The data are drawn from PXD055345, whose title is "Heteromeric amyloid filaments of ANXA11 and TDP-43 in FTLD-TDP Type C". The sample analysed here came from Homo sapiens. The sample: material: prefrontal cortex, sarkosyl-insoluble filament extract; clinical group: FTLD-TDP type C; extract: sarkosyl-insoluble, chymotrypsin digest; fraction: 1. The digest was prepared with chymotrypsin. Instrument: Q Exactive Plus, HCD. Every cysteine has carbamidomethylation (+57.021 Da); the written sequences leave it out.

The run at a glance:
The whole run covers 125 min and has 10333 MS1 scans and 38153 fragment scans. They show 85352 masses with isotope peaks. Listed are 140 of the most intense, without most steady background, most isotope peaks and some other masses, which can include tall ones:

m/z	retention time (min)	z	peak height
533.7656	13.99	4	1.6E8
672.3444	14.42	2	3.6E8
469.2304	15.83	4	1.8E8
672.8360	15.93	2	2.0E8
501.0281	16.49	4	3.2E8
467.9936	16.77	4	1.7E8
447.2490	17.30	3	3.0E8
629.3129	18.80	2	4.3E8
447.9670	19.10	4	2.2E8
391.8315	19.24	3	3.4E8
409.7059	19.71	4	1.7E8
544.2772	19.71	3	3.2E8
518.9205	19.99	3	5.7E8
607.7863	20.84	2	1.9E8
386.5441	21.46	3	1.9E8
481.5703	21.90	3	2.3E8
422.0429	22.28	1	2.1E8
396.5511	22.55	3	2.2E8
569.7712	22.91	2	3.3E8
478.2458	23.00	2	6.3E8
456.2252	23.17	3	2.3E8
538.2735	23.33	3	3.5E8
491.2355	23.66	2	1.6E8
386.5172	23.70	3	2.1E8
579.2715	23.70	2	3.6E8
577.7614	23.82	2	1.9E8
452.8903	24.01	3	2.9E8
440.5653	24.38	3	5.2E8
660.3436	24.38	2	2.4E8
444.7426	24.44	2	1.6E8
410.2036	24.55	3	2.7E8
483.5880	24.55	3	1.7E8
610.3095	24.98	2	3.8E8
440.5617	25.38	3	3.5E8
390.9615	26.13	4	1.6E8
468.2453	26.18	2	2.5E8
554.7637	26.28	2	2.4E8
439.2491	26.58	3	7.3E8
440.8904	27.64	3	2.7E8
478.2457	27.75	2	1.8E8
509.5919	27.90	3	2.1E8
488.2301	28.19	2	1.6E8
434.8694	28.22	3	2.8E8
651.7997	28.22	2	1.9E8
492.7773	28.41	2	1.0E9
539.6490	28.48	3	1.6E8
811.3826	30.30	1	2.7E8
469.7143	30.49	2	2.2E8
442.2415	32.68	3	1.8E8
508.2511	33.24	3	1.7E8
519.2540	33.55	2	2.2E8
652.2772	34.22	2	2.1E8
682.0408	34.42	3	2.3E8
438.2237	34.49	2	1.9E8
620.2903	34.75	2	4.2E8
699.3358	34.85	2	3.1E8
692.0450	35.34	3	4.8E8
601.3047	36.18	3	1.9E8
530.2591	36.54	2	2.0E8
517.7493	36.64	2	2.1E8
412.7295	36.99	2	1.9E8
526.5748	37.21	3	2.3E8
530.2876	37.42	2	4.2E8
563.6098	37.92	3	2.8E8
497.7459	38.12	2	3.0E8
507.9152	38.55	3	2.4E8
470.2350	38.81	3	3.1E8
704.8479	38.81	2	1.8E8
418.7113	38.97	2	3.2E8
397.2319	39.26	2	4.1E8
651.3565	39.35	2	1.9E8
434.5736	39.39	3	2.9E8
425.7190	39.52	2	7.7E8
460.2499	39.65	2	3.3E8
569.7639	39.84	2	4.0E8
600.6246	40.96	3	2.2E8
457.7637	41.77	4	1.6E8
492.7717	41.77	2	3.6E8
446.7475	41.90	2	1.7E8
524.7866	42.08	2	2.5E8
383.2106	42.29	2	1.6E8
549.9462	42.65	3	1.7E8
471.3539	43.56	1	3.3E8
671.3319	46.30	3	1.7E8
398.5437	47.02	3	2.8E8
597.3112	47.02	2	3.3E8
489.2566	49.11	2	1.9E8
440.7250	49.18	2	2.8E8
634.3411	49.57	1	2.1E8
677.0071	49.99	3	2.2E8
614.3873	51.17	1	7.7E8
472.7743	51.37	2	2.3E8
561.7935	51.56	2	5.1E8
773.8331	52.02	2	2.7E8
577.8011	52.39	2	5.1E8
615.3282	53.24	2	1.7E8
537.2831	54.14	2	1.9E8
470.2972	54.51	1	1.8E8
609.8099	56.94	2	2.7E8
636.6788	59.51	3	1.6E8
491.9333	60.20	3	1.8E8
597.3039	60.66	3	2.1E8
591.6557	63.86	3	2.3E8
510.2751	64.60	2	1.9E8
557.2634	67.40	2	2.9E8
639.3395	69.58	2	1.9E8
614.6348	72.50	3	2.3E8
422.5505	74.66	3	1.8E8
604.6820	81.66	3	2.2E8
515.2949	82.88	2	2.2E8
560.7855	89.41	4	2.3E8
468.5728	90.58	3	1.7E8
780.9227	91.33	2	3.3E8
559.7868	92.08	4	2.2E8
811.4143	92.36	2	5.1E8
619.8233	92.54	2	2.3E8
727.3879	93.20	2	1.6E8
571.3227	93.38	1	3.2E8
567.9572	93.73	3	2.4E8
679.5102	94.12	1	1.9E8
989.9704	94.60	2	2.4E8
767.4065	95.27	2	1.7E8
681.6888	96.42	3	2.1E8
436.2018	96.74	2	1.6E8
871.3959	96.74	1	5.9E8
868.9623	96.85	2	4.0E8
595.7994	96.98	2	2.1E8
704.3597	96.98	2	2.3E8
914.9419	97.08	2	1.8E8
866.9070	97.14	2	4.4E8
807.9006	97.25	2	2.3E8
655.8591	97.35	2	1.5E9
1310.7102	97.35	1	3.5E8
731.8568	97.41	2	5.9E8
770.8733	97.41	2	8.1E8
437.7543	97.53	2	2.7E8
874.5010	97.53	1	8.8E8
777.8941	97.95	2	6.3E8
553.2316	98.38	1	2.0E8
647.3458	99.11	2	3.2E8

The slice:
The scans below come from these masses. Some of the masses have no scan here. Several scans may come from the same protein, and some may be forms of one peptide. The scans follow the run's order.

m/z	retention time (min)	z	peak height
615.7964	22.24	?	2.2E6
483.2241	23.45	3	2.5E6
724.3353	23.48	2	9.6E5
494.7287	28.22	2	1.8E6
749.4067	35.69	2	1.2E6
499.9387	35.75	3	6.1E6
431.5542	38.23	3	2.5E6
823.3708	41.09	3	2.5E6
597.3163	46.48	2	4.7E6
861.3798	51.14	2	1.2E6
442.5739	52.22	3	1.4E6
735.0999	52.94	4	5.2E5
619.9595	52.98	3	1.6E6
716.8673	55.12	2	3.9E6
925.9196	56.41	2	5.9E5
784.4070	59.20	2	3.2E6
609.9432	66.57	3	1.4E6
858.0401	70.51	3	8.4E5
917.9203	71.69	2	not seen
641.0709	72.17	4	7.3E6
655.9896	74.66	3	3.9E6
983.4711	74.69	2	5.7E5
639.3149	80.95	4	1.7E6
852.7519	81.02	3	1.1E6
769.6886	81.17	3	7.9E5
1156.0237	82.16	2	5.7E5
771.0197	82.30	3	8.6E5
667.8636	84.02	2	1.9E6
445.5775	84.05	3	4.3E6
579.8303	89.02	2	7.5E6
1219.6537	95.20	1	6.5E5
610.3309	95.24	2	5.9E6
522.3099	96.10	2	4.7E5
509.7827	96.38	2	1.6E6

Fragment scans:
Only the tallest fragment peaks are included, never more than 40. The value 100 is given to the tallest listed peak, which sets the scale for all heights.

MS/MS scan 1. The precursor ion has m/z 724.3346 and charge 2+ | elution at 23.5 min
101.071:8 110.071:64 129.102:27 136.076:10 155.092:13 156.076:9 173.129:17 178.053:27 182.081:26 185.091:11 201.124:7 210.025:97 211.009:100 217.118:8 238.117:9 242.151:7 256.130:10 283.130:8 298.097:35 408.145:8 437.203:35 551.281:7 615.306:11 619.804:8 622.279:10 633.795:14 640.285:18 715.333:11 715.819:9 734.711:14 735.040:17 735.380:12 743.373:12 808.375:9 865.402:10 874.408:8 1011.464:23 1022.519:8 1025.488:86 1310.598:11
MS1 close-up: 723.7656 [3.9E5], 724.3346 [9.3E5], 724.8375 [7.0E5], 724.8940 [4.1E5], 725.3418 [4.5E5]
Annotation: 101.071: imm(Q); 110.071: imm(H); 136.076: imm(Y); 182.081: y1; 238.117: internal-PSA-18; 256.130: internal-PSA; 298.097: b2; 408.145: b3-18; 437.203: y4; 622.279: b5-18; 633.795: b11(2+); 640.285: b5; 715.333: p-18(2+); 715.819: p-17(2+); 808.375: y7; 865.402: b7-18; 1011.464: b8; 1022.519: y9; 1310.598: y11
Leading candidate: HCQTLKDQPSAY (confidence 0.99)

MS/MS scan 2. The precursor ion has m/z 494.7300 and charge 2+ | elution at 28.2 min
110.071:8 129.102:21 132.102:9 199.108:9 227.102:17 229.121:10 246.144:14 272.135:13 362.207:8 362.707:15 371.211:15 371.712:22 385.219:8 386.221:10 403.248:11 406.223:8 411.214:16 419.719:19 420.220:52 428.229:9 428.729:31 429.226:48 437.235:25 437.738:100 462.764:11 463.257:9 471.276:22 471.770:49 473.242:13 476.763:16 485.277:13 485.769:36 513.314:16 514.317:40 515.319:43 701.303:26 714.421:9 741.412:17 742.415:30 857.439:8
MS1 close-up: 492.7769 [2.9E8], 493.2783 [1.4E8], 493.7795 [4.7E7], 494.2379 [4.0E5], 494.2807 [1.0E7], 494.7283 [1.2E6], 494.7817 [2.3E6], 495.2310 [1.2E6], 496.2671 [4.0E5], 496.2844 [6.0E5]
Annotation: 110.071: imm(H); 132.102: y1; 473.242: b5; 701.303: y6
Leading candidate: SSIGQSCHL (confidence 0.40)

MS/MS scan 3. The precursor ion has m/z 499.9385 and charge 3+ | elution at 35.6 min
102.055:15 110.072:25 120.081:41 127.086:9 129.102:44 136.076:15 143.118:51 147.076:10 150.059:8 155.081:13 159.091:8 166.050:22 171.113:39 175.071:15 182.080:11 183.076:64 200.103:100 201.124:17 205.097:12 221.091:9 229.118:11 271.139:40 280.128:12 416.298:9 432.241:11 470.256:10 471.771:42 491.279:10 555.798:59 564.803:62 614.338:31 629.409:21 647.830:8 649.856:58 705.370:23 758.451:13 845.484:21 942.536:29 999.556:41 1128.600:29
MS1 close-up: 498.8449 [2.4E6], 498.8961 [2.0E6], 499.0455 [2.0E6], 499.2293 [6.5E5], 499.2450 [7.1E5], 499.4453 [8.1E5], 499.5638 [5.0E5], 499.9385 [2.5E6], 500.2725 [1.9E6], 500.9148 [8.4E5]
Annotation: 102.055: imm(E); 127.086: internal-GP-28; 143.118: internal-AV-28; 155.081: internal-GP; 171.113: internal-AV; 183.076: b2-17; 200.103: b2; 201.124: internal-VE-28; 229.118: internal-VE; 271.139: b3; 416.298: y3; 471.771: y8(2+); 491.279: y9-18(2+); 555.798: y10-18(2+); 564.803: y10(2+); 614.338: y11(2+); 629.409: y5; 649.856: y12(2+); 705.370: y13-17(2+); 758.451: y6; 845.484: y7; 942.536: y8; 999.556: y9; 1128.600: y10
Leading candidate: AQAVEGPSENVRKL (confidence 0.99)

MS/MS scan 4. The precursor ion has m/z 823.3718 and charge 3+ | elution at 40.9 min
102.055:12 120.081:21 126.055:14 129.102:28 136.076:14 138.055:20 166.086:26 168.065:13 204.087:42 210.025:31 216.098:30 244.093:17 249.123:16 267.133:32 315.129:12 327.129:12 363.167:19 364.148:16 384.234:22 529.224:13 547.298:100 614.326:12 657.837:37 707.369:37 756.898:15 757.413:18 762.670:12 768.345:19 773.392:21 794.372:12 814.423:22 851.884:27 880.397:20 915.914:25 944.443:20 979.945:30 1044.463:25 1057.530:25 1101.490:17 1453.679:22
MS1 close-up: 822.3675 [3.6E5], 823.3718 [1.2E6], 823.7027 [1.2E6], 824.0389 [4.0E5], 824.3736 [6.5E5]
Annotation: 102.055: imm(E); 120.081: imm(F); 136.076: imm(Y); 166.086: y1; 216.098: internal-NT; 244.093: internal-DQ; 249.123: y2-18; 267.133: y2; 315.129: internal-DQA; 363.167: y3-18; 364.148: y3-17; 384.234: b4; 547.298: b5; 773.392: b7; 794.372: b14(2+); 851.884: b15(2+); 880.397: b16(2+); 915.914: b17(2+); 979.945: b18(2+); 1044.463: b19(2+); 1101.490: b20(2+)
Leading candidate: RAGVYPEKDQAENEDGAQENTF (confidence 0.99)

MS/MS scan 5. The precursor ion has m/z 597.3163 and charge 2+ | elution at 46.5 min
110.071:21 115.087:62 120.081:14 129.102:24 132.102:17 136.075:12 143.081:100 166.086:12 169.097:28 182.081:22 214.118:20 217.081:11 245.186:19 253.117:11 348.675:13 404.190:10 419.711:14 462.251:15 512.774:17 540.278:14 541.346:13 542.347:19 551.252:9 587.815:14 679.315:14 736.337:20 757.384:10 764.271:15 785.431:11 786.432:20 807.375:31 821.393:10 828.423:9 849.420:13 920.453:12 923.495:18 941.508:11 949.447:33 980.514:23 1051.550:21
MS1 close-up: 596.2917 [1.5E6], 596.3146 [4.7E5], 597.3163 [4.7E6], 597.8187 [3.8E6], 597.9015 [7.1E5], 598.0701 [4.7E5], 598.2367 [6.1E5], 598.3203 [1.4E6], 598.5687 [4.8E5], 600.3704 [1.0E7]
Annotation: 110.071: imm(H); 115.087: a2; 132.102: y1; 143.081: b2; 214.118: b3; 245.186: y2; 462.251: y8(2+); 821.393: b9; 923.495: y8; 949.447: b10; 980.514: y9; 1051.550: y10
Leading candidate: AAAGGVEHQQLL (confidence 0.99)

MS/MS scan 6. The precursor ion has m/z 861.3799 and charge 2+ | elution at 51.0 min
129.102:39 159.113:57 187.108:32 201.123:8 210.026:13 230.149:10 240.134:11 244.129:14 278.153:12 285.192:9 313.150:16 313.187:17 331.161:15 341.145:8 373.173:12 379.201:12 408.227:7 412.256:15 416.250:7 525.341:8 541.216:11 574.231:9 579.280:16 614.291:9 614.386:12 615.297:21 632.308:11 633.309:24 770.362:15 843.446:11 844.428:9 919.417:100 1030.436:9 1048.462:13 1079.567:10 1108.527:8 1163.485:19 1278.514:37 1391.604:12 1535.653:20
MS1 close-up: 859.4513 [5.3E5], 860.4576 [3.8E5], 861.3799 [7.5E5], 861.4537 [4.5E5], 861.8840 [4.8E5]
Annotation: 159.113: a2; 187.108: b2; 201.123: internal-SL; 230.149: internal-TK; 244.129: b3; 278.153: y2; 313.150: b4-18; 331.161: b4; 341.145: internal-EPGG; 373.173: internal-GSLD; 379.201: y3; 579.280: y5; 919.417: y9; 1048.462: y10; 1163.485: y11; 1278.514: y12; 1391.604: y13; 1535.653: y15
Leading candidate: SVGSLDDEPGGEAETKM (confidence 0.99)

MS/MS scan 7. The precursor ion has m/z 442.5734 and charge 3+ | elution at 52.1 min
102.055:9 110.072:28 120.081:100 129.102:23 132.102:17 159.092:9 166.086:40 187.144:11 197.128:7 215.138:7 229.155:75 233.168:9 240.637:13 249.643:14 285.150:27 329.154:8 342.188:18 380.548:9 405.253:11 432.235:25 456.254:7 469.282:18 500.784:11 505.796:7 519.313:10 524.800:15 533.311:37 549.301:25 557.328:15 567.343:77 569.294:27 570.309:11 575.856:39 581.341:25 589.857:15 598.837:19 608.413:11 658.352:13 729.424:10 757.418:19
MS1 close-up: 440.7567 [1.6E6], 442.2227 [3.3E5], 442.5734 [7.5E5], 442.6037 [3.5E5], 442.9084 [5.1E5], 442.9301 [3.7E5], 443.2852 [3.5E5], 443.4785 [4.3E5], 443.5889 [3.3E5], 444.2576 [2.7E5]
Annotation: 102.055: a1; 110.072: imm(H); 159.092: imm(W); 285.150: y4(2+); 432.235: y3; 549.301: y9(2+); 569.294: y4; 598.837: y10(2+); 658.352: b6; 729.424: a7; 757.418: b7
Leading candidate: (ac)-SVVRSSVHARW (confidence 0.99)

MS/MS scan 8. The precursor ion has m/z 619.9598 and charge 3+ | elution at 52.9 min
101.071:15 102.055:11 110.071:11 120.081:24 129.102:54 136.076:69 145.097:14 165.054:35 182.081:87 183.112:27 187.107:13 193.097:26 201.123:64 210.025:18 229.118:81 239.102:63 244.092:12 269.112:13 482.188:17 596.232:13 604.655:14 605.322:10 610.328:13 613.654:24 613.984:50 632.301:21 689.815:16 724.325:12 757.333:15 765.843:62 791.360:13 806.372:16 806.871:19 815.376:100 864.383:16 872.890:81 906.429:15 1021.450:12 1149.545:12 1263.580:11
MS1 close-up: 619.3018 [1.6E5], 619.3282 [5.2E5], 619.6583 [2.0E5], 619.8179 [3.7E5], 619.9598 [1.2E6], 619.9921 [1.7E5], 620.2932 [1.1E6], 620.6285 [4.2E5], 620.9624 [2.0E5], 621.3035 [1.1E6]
Annotation: 102.055: imm(E); 120.081: imm(F); 136.076: imm(Y); 182.081: y1; 201.123: a2; 229.118: b2; 239.102: y2; 244.092: internal-N(deam)GA; 482.188: y5; 596.232: y6; 610.328: b6-18; 724.325: y7; 757.333: y14-17(2+); 765.843: y14(2+); 806.372: y15-18(2+); 806.871: y15-17(2+); 815.376: y15(2+); 864.383: y16-17(2+); 872.890: y16(2+)
Leading candidate: IDVGSRFETEKNN(deam)GAGY (confidence 0.85) or IDVGSRFETEKN(deam)NGAGY (confidence 0.10)
The peaks do not settle the modification site.

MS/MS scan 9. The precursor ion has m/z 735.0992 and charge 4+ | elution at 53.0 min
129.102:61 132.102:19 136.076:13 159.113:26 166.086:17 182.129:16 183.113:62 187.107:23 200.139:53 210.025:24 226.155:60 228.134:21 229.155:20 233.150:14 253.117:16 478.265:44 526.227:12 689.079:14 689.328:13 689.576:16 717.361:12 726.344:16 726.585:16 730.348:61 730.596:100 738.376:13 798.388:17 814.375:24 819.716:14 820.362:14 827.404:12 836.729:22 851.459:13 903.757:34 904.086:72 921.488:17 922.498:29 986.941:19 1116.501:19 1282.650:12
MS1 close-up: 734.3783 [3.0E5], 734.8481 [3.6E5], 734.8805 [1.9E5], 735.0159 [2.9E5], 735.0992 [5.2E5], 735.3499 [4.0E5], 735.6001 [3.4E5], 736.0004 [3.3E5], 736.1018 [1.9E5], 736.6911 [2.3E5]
Annotation: no ion series assigned
Leading candidate: none found

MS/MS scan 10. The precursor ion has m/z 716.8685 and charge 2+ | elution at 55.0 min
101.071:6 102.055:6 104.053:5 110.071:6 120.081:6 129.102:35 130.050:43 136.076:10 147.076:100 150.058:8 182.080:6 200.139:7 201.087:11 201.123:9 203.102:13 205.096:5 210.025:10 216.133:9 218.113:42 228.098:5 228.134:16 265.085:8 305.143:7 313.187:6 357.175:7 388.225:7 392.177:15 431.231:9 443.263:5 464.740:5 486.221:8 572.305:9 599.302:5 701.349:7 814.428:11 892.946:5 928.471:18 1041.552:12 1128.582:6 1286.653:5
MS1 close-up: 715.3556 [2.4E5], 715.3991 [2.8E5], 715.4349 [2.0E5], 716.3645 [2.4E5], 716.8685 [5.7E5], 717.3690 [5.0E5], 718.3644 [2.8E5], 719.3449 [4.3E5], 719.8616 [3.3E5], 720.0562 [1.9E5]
Annotation: 101.071: imm(Q); 102.055: imm(E); 130.050: y1-17; 147.076: y1; 200.139: internal-NL-28; 201.087: y2-17; 201.123: internal-IS; 216.133: b2; 218.113: y2; 228.134: internal-NL; 305.143: y3; 357.175: internal-NLE; 392.177: y4; 443.263: b4; 464.740: b8(2+); 486.221: internal-NLEE; 572.305: b5; 599.302: b11-18(2+); 701.349: b6; 814.428: b7; 928.471: b8; 1041.552: b9; 1128.582: b10; 1286.653: b12
Leading candidate: SKNLEELNISSAQ (confidence 0.99)

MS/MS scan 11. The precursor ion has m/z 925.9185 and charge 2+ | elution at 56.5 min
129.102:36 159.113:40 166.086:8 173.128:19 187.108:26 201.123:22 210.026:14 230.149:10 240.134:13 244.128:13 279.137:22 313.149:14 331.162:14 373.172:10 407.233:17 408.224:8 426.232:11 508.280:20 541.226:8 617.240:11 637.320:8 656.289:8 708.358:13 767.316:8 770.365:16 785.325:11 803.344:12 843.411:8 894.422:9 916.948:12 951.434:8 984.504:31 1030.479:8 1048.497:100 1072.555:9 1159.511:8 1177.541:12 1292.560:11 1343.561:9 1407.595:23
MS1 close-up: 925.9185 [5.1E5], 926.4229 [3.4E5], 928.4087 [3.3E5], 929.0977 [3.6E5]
Compared with scan 6, this peptide measures about 129.08 Da heavier. Shared peaks include scan 6's b2, b3 and b4. Moved by the same mass: scan 6's y2 to 407.233 (y3 here), y3 to 508.280 (y4 here), y5 to 708.358 (y6 here), y9 to 1048.497 (y10 here), y10 to 1177.541 (y11 here).
Annotation: 159.113: a2; 173.128: internal-SL-28; 187.108: b2; 201.123: internal-SL; 230.149: internal-TK; 244.128: b3; 279.137: y2; 313.149: b4-18; 331.162: b4; 373.172: internal-GSLD; 407.233: y3; 426.232: b5-18; 508.280: y4; 541.226: internal-PGGEAE; 637.320: y5; 656.289: b7-18; 708.358: y6; 785.325: b8-18; 803.344: b8; 894.422: y8; 951.434: y9; 984.504: y10-64; 1030.479: y10-18; 1048.497: y10; 1177.541: y11; 1292.560: y12; 1343.561: b14; 1407.595: y13
Leading candidate: SVGSLDDEPGGEAETKM(ox)L (confidence 0.99)

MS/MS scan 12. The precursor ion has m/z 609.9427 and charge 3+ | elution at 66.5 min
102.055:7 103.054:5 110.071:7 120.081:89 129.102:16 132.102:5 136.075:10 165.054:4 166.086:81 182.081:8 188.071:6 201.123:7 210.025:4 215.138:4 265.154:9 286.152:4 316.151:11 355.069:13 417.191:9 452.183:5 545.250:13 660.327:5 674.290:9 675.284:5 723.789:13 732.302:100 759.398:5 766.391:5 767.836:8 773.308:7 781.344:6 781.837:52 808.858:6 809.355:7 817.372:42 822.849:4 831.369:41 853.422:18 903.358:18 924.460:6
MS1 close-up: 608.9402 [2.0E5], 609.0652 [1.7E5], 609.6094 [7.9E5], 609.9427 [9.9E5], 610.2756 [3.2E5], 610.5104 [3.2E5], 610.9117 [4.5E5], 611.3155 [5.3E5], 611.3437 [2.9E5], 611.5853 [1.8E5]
Annotation: 102.055: imm(E); 120.081: imm(F); 166.086: y1; 265.154: y2; 286.152: b2; 417.191: b3; 452.183: b7(2+); 545.250: b4; 674.290: b5; 723.789: b12-17(2+); 732.302: b12(2+); 766.391: y6; 781.837: b13(2+); 831.369: b14(2+); 853.422: y7; 903.358: b7; 924.460: y8
Leading candidate: REMQENDASMRDVVF at M+1 (confidence 0.99)

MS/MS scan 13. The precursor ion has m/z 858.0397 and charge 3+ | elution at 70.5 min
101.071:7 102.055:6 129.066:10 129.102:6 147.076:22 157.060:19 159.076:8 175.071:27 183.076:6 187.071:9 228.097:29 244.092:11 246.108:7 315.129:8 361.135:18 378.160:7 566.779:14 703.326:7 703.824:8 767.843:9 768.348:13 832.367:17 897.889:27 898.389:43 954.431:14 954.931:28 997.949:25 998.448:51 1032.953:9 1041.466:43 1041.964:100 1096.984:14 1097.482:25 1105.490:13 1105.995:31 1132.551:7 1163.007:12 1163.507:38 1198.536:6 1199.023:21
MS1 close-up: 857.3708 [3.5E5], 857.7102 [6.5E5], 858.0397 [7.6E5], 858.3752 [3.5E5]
Annotation: 101.071: imm(Q); 102.055: imm(E); 147.076: a2; 157.060: b2-18; 159.076: internal-SA; 175.071: b2; 187.071: internal-AD; 228.097: b3-18; 244.092: internal-DQ; 246.108: b3; 315.129: internal-ADQ; 361.135: b4; 566.779: y9(2+); 703.326: y12(2+); 703.824: y12(2+) 13C; 767.843: y13(2+); 768.348: y13(2+) 13C; 832.367: y14(2+); 897.889: y15(2+); 898.389: y15(2+) 13C; 954.431: y16(2+); 954.931: y16(2+) 13C; 997.949: y17(2+); 998.448: y17(2+) 13C; 1032.953: y18-17(2+); 1041.466: y18(2+); 1041.964: y18(2+) 13C; 1096.984: b20(2+); 1097.482: b20(2+) 13C; 1105.490: y19(2+); 1105.995: y19(2+) 13C; 1132.551: y9; 1163.007: y20(2+); 1163.507: y20(2+) 13C
Leading candidate: SSADQSSLMEESADQAQRRDDML at M+2 (confidence 0.95)

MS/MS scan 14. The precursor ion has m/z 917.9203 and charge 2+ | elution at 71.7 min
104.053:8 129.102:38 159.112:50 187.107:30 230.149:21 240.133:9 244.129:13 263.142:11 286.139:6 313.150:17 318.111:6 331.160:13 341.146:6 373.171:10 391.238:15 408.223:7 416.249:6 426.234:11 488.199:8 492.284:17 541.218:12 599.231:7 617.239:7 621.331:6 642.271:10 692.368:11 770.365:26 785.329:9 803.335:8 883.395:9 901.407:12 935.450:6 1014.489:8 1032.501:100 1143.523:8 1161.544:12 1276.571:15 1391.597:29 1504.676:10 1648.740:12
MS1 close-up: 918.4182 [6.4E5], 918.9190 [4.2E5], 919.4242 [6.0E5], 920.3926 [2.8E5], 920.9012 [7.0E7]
Compared with scan 11, the neutral mass is about 16.00 Da lighter. The peaks in common include scan 11's b2, b3, b4 and b8. Moved by the same mass: scan 11's y2 to 263.142, y3 to 391.238, y4 to 492.284, y5 to 621.331, y6 to 692.368.
Annotation: 104.053: imm(M); 159.112: a2; 187.107: b2; 230.149: internal-TK; 244.129: b3; 263.142: y2; 313.150: b4-18; 331.160: b4; 341.146: internal-EPGG; 373.171: internal-GSLD; 391.238: y3; 426.234: b5-18; 492.284: y4; 621.331: y5; 692.368: y6; 785.329: b8-18; 803.335: b8; 935.450: y9; 1014.489: y10-18; 1032.501: y10; 1143.523: y11-18; 1161.544: y11; 1276.571: y12; 1391.597: y13; 1504.676: y14; 1648.740: y16
Leading candidate: SVGSLDDEPGGEAETKML (confidence 0.99)

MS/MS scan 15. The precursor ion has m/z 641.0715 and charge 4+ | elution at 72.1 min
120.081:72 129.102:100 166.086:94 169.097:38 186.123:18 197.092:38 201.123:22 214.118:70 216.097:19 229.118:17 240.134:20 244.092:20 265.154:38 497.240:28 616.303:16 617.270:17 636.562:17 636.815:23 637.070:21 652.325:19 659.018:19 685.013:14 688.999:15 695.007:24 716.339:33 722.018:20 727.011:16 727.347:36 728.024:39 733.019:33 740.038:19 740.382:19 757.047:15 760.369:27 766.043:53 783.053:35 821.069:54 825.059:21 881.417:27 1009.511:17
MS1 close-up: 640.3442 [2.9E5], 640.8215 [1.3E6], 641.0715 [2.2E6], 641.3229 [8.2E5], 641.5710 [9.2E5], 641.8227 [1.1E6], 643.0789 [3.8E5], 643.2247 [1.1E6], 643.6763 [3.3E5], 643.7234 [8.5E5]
Annotation: 120.081: imm(F); 166.086: y1; 186.123: a2; 197.092: b2-17; 214.118: b2; 265.154: y2; 497.240: b8(2+); 616.303: y21(4+); 636.562: p-18(4+); 636.815: p-17(4+); 637.070: p-17(4+) 13C; 659.018: y17(3+); 881.417: y8; 1009.511: y9
Leading candidate: VNEEDHLRVISMEKGGNMKEVF (confidence 0.90)

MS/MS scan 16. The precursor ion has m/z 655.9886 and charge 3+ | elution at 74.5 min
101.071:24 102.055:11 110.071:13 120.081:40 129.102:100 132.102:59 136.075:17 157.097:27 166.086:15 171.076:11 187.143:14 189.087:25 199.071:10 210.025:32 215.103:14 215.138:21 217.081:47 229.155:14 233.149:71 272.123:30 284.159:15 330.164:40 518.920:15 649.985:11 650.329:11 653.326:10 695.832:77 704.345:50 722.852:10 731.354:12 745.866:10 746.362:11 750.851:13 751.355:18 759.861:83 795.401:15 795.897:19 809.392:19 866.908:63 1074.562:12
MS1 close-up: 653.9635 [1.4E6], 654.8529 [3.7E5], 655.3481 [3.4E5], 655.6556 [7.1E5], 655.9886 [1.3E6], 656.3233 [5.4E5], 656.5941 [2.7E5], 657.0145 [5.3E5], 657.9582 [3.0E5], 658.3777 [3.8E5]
Annotation: 101.071: imm(Q); 102.055: imm(E); 120.081: imm(F); 129.102: a2; 132.102: y1; 157.097: b2; 189.087: internal-DT-28; 199.071: internal-DT-18; 215.103: internal-VD; 215.138: y2-18; 217.081: internal-DT; 233.149: y2; 272.123: b3; 330.164: y3-18; 649.985: p-17(3+); 695.832: b13(2+); 750.851: b14-18(2+); 751.355: b14-17(2+); 759.861: b14(2+); 809.392: b15(2+); 866.908: b16(2+); 1074.562: b9
Leading candidate: GVDFEKRIEGSGDQVDTL at M+1 (confidence 0.90)

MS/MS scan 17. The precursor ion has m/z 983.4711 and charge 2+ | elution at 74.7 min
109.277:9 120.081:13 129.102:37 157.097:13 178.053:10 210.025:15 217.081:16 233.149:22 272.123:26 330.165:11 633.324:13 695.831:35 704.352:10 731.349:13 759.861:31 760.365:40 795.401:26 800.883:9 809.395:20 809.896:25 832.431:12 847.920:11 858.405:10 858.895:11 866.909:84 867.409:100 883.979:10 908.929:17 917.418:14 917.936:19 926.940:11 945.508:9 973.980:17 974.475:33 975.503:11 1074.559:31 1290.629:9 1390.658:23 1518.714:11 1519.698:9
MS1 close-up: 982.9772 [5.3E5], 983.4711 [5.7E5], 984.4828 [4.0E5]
Annotation: 120.081: imm(F); 129.102: a2; 157.097: b2; 217.081: internal-DT; 233.149: y2; 272.123: b3; 330.165: y3-18; 695.831: b13(2+); 760.365: b14(2+); 800.883: b15-18(2+); 809.896: b15(2+); 832.431: b7; 847.920: y15(2+); 858.405: b16-18(2+); 858.895: b16-17(2+); 867.409: b16(2+); 908.929: b17-18(2+); 917.936: b17(2+); 945.508: b8; 974.475: p-18(2+); 1074.559: b9; 1290.629: y12; 1390.658: b13; 1519.698: b14
Leading candidate: GVDFEKRIEGSGDQ(deam)VDTL (confidence 0.90)

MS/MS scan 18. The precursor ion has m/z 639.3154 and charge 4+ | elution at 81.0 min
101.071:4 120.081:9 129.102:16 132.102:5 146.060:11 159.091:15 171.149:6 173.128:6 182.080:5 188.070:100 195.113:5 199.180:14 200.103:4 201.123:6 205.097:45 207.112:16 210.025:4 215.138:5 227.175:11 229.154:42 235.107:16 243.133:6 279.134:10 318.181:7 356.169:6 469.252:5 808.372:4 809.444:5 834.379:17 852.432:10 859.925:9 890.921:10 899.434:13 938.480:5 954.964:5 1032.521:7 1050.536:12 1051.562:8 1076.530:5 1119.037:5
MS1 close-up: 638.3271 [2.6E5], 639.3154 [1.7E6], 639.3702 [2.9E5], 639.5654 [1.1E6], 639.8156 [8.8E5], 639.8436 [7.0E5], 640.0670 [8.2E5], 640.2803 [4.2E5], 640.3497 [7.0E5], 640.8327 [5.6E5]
Annotation: 101.071: imm(Q); 120.081: imm(F); 159.091: imm(W); 205.097: y1; 207.112: a2; 235.107: b2; 318.181: y2; 834.379: b15(2+); 890.921: b16(2+); 954.964: b17(2+); 1119.037: b20(2+)
Leading candidate: SFVNCKKALETCGGDLKQAEIW (confidence 0.90)

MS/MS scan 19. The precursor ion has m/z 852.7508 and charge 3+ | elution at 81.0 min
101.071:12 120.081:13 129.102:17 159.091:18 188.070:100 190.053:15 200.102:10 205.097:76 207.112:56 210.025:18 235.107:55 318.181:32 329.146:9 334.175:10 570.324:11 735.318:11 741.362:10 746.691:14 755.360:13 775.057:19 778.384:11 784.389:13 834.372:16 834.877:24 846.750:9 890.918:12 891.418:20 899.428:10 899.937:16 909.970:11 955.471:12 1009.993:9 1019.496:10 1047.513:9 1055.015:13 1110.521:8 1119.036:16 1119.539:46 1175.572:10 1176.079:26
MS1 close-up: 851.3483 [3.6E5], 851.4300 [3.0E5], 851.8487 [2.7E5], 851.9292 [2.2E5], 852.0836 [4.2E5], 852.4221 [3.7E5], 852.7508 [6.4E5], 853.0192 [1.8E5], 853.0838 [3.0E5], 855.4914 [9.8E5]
Annotation: 101.071: imm(Q); 120.081: imm(F); 159.091: imm(W); 200.102: internal-QA; 205.097: y1; 207.112: a2; 235.107: b2; 318.181: y2; 329.146: internal-QAE; 334.175: b3; 741.362: y19(3+); 834.877: b15(2+); 846.750: p-17(3+); 891.418: b16(2+); 909.970: y16(2+); 955.471: b17(2+); 1019.496: b18(2+); 1055.015: b19(2+); 1110.521: b20-18(2+); 1119.539: b20(2+); 1176.079: b21(2+)
Leading candidate: SFVN(deam)CKKALETCGGDLKQAEIW at M+1 (confidence 0.55) or SFVNCKKALETCGGDLKQAEIW at M+2 (confidence 0.25) or SFVNCKKALETCGGDLKQ(deam)AEIW at M+1 (confidence 0.10)
Deamidation and a 13C precursor both add about 1 Da.

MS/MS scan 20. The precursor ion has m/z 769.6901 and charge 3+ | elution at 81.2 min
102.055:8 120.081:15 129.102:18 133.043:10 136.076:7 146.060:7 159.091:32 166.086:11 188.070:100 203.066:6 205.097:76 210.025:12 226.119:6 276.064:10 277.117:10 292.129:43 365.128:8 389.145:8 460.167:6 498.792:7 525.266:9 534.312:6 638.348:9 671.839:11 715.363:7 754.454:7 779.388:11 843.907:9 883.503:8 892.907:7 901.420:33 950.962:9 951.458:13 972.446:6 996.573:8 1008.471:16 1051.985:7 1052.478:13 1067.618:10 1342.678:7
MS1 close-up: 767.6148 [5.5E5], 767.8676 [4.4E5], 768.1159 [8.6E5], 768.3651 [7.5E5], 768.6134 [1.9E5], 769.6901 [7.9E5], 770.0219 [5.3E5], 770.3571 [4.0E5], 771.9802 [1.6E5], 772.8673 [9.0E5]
Annotation: 102.055: imm(E); 133.043: imm(C(cam)); 159.091: imm(W); 203.066: internal-DS; 205.097: y1; 226.119: b2-18; 276.064: internal-CD; 292.129: y2; 389.145: y3-18; 460.167: internal-DSQE; 498.792: b8(2+); 534.312: b9(2+); 671.839: b11(2+); 715.363: b12(2+); 754.454: b6; 779.388: b13(2+); 843.907: b14(2+); 883.503: b7; 892.907: b15-17(2+); 901.420: b15(2+); 950.962: b16(2+); 951.458: b16(2+) 13C; 996.573: b8; 1008.471: b17(2+); 1051.985: b18(2+); 1052.478: b18(2+) 13C; 1067.618: b9; 1342.678: b11
Leading candidate: KDLRQIELACDSQEDVDSW (confidence 0.99)

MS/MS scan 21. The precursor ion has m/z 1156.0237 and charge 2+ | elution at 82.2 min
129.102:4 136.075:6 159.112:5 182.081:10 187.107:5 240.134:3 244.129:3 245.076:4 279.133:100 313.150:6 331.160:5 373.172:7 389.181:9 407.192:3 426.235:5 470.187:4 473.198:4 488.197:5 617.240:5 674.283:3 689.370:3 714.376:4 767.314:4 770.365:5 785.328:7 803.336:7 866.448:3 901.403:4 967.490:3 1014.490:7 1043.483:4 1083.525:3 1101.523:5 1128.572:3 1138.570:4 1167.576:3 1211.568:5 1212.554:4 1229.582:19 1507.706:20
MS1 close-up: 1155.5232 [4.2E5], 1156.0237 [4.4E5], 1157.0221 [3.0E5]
Annotation: 136.075: imm(Y); 159.112: a2; 182.081: y1; 187.107: b2; 244.129: b3; 245.076: internal-DE; 279.133: y2; 313.150: b4-18; 331.160: b4; 373.172: internal-GSLD; 389.181: y3-18; 407.192: y3; 426.235: b5-18; 785.328: b8-18; 803.336: b8; 866.448: y7; 967.490: y8; 1167.576: y10; 1507.706: y14
Leading candidate: SVGSLDDEPGGEAETKMLSQPY at M+1 (confidence 0.90)

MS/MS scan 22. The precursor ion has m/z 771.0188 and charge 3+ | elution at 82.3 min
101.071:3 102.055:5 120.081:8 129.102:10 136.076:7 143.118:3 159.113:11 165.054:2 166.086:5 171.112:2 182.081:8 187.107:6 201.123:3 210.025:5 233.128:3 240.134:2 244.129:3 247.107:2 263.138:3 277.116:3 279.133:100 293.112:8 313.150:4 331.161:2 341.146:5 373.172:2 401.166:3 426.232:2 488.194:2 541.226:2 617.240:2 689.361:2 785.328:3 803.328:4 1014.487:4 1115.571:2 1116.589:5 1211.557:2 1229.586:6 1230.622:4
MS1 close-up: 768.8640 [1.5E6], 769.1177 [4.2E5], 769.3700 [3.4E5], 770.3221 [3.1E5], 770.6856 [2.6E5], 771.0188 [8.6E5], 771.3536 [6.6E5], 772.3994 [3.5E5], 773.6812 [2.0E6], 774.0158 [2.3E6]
Annotation: 101.071: imm(Q); 102.055: imm(E); 136.076: imm(Y); 159.113: a2; 182.081: y1; 187.107: b2; 201.123: internal-SL; 244.129: b3; 279.133: y2; 313.150: b4-18; 331.161: b4; 341.146: internal-EPGG; 373.172: internal-GSLD; 426.232: b5-18; 541.226: internal-PGGEAE; 785.328: b8-18
Leading candidate: SVGSLDDEPGGEAETKMLSQPY at M+1 (confidence 0.90)

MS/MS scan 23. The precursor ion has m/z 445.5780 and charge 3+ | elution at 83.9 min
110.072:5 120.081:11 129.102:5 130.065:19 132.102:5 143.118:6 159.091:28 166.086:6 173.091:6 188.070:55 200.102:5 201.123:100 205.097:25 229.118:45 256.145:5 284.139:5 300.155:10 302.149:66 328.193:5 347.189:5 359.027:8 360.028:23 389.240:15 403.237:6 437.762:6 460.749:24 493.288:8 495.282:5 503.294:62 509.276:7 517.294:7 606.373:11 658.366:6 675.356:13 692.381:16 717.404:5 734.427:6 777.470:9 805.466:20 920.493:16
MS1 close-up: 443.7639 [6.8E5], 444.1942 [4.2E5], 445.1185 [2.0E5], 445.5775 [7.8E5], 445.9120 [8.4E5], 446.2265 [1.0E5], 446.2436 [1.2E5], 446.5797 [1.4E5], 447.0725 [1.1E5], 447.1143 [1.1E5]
Annotation: 110.072: imm(H); 159.091: imm(W); 200.102: internal-AQ; 201.123: a2; 205.097: y1; 229.118: b2; 284.139: y2-18; 300.155: b3; 302.149: y2; 347.189: b6(2+); 460.749: b9(2+); 517.294: b10(2+); 675.356: b6-18; 920.493: b9
Leading candidate: DLAQKHLGGIPW (confidence 0.99)

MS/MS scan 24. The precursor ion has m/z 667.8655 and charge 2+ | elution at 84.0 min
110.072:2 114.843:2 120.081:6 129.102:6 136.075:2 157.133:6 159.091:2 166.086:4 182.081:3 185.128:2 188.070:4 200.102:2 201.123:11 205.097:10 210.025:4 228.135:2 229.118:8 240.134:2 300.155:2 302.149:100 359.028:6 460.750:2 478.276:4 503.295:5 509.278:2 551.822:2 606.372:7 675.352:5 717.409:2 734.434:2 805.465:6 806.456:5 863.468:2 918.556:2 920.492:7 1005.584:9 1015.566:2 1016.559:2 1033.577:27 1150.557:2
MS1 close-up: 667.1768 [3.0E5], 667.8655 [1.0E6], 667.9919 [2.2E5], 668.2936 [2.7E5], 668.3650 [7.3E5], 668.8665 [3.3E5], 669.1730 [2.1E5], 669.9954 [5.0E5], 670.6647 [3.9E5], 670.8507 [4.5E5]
The same neutral mass as scan 23, at another charge and at about the same time. Shared peaks include scan 23's b2, b3, b9, b9(2+), y1 and y2.
Annotation: 110.072: imm(H); 157.133: internal-LA-28; 159.091: imm(W); 185.128: internal-LA; 200.102: internal-AQ; 201.123: a2; 205.097: y1; 228.135: internal-LGG; 229.118: b2; 300.155: b3; 302.149: y2; 460.750: b9(2+); 675.352: b6-18; 806.456: b7; 863.468: b8; 920.492: b9; 1005.584: a10; 1015.566: b10-18; 1016.559: b10-17; 1033.577: b10
Leading candidate: DLAQKHLGGIPW (confidence 0.99)

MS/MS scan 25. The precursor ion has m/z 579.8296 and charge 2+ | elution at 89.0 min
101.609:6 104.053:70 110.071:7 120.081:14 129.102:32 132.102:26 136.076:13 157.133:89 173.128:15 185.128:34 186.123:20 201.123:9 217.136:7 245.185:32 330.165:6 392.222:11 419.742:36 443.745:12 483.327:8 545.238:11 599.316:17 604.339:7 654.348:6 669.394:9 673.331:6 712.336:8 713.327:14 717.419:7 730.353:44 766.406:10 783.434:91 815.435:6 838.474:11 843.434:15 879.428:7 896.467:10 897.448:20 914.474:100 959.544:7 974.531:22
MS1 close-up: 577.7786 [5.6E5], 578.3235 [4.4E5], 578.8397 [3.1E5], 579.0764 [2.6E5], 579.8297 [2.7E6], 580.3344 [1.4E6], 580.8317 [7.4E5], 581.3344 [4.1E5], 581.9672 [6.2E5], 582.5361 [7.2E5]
Annotation: 104.053: imm(M); 132.102: y1; 157.133: a2; 185.128: b2; 186.123: internal-GK; 245.185: y2; 392.222: b8(2+); 483.327: b5; 669.394: b7; 766.406: b8-17; 783.434: b8; 896.467: b9-18; 897.448: b9-17; 914.474: b9; 974.531: y9
Leading candidate: AIGKLGENMIL (confidence 0.99)

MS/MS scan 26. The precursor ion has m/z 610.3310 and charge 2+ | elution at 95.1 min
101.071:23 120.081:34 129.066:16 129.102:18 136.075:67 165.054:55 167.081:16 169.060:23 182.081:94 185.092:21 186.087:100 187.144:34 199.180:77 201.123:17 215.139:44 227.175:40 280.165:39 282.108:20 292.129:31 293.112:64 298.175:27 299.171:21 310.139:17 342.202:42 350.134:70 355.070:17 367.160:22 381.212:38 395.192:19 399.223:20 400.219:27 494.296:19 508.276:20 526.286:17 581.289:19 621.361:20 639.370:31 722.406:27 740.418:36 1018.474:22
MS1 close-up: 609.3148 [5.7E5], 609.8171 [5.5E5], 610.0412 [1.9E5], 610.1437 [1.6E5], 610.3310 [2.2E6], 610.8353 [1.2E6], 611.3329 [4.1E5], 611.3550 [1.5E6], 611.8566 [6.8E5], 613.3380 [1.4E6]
Annotation: 101.071: imm(Q); 136.075: imm(Y); 167.081: internal-PS-18; 182.081: y1; 185.092: internal-PS; 186.087: internal-GQ; 187.144: internal-IT-28; 199.180: a2; 201.123: internal-SI; 215.139: internal-IT; 227.175: b2; 280.165: internal-PSI-18; 292.129: y2-18; 293.112: y2-17; 298.175: internal-PSI; 299.171: internal-LGQ; 310.139: y2; 342.202: b3; 350.134: y3-17; 367.160: y3; 399.223: internal-PSIT; 400.219: internal-TLGQ; 508.276: b5-18; 526.286: b5; 581.289: y5; 621.361: b6-18; 639.370: b6; 722.406: b7-18; 740.418: b7
Leading candidate: LLDPSITLGQY (confidence 0.99)

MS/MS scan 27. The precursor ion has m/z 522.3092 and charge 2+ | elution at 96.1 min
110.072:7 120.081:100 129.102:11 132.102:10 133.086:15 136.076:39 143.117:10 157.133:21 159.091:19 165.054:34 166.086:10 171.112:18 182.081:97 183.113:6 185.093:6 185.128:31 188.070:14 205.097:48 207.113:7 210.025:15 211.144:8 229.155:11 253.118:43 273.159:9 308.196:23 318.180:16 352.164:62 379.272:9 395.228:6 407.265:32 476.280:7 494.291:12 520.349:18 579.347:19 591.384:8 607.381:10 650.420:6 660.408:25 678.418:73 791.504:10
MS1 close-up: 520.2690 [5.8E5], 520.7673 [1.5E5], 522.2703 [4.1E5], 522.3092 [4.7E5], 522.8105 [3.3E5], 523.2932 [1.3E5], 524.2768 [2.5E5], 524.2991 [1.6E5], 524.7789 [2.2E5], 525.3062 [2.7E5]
Annotation: 136.076: imm(Y); 157.133: a2; 182.081: y1; 185.128: b2; 253.118: y2; 308.196: internal-PPL; 395.228: internal-SPPL; 407.265: internal-PPLV; 520.349: internal-PPLVI; 579.347: b6; 591.384: internal-PPLVIA; 650.420: a7; 660.408: b7-18; 678.418: b7; 791.504: b8
Leading candidate: LASPPLVIAY (confidence 0.90)

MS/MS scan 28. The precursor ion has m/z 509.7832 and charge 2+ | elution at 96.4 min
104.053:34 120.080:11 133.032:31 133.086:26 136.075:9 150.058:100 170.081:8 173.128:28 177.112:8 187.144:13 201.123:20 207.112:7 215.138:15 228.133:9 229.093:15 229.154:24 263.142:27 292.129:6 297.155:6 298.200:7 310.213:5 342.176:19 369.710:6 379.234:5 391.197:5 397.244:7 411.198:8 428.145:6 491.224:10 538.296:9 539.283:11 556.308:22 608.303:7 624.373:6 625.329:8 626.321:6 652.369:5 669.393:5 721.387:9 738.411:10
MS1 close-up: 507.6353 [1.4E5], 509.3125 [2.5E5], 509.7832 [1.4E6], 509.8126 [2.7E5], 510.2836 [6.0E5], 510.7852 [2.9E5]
Annotation: 104.053: imm(M); 150.058: y1; 173.128: internal-IS-28; 187.144: a2; 201.123: internal-IS; 215.138: b2; 228.133: internal-IN; 229.093: internal-NN; 263.142: y2; 310.213: b3-18; 342.176: internal-INN; 538.296: b5-18; 539.283: b5-17; 556.308: b5; 652.369: b6-17; 669.393: b6; 738.411: b7-18
Leading candidate: LTINNISLM (confidence 0.99)

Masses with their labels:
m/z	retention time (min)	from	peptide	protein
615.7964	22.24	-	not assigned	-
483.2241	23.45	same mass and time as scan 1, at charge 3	HCQTLKDQPSAY	TSFM
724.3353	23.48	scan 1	HCQTLKDQPSAY	TSFM
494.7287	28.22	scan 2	SSIGQSCHL (only a guess)	DNM2, if the peptide is right
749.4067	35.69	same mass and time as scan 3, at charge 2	AQAVEGPSENVRKL	UQCRC1
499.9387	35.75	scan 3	AQAVEGPSENVRKL	UQCRC1
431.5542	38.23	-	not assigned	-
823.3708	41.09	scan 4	RAGVYPEKDQAENEDGAQENTF	DNM2
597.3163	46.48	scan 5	AAAGGVEHQQLL	UQCRC1
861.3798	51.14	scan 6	SVGSLDDEPGGEAETKM	TSFM
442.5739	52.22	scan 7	(ac)-SVVRSSVHARW	MRPS17
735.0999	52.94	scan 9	not assigned	-
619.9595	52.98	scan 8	IDVGSRFETEKNN(deam)GAGY (site uncertain)	UQCRC1
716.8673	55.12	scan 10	SKNLEELNISSAQ	MRPS17
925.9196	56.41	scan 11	SVGSLDDEPGGEAETKM(ox)L	TSFM
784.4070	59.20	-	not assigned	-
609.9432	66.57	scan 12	REMQENDASMRDVVF at M+1	UQCRC1
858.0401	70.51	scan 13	SSADQSSLMEESADQAQRRDDML at M+2	DNM2
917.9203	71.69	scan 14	SVGSLDDEPGGEAETKML	TSFM
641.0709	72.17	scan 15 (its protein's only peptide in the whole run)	VNEEDHLRVISMEKGGNMKEVF	CKM (rests on one peptide)
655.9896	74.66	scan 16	GVDFEKRIEGSGDQVDTL at M+1	DNM2
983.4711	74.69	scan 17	GVDFEKRIEGSGDQ(deam)VDTL	DNM2
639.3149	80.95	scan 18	SFVNCKKALETCGGDLKQAEIW	TSFM
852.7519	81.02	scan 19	SFVN(deam)CKKALETCGGDLKQAEIW at M+1 (uncertain)	TSFM
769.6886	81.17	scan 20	KDLRQIELACDSQEDVDSW	DNM2
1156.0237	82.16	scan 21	SVGSLDDEPGGEAETKMLSQPY at M+1	TSFM
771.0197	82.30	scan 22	SVGSLDDEPGGEAETKMLSQPY at M+1	TSFM
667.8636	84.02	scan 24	DLAQKHLGGIPW	UQCRC1
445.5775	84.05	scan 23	DLAQKHLGGIPW	UQCRC1
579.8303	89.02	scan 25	AIGKLGENMIL	TSFM
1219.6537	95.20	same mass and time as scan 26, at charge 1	LLDPSITLGQY	TSFM
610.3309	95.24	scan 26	LLDPSITLGQY	TSFM
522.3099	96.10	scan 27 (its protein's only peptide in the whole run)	LASPPLVIAY	ACO1 (rests on one peptide)
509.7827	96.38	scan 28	LTINNISLM	DNM2

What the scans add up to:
- Scans 1, 6, 11, 14, 18, 19, 21, 22, 25 and 26: 7 peptides of Elongation factor Ts, mitochondrial (TSFM, P43897). These scans cover residues 60-81, 148-159, 189-199 and 267-299 of its 325 residues.
- Scans 3, 5, 8, 12, 23 and 24: 5 peptides of Cytochrome b-c1 complex subunit 1, mitochondrial (UQCRC1, P31930). These scans cover residues 75-91, 170-184, 198-211 and 232-255 of its 480 residues.
- Scans 4, 13, 16, 17, 20 and 28: 5 peptides of Dynamin-2 (DNM2, P50570). These scans cover residues 337-354, 526-534, 598-616, 622-643 and 701-723 of its 870 residues. Scan 2 may belong here too.
- Scans 7 and 10: 2 peptides of Small ribosomal subunit protein uS17m (MRPS17, Q9Y2R5). These scans cover residues 2-12 and 118-130 of its 130 residues.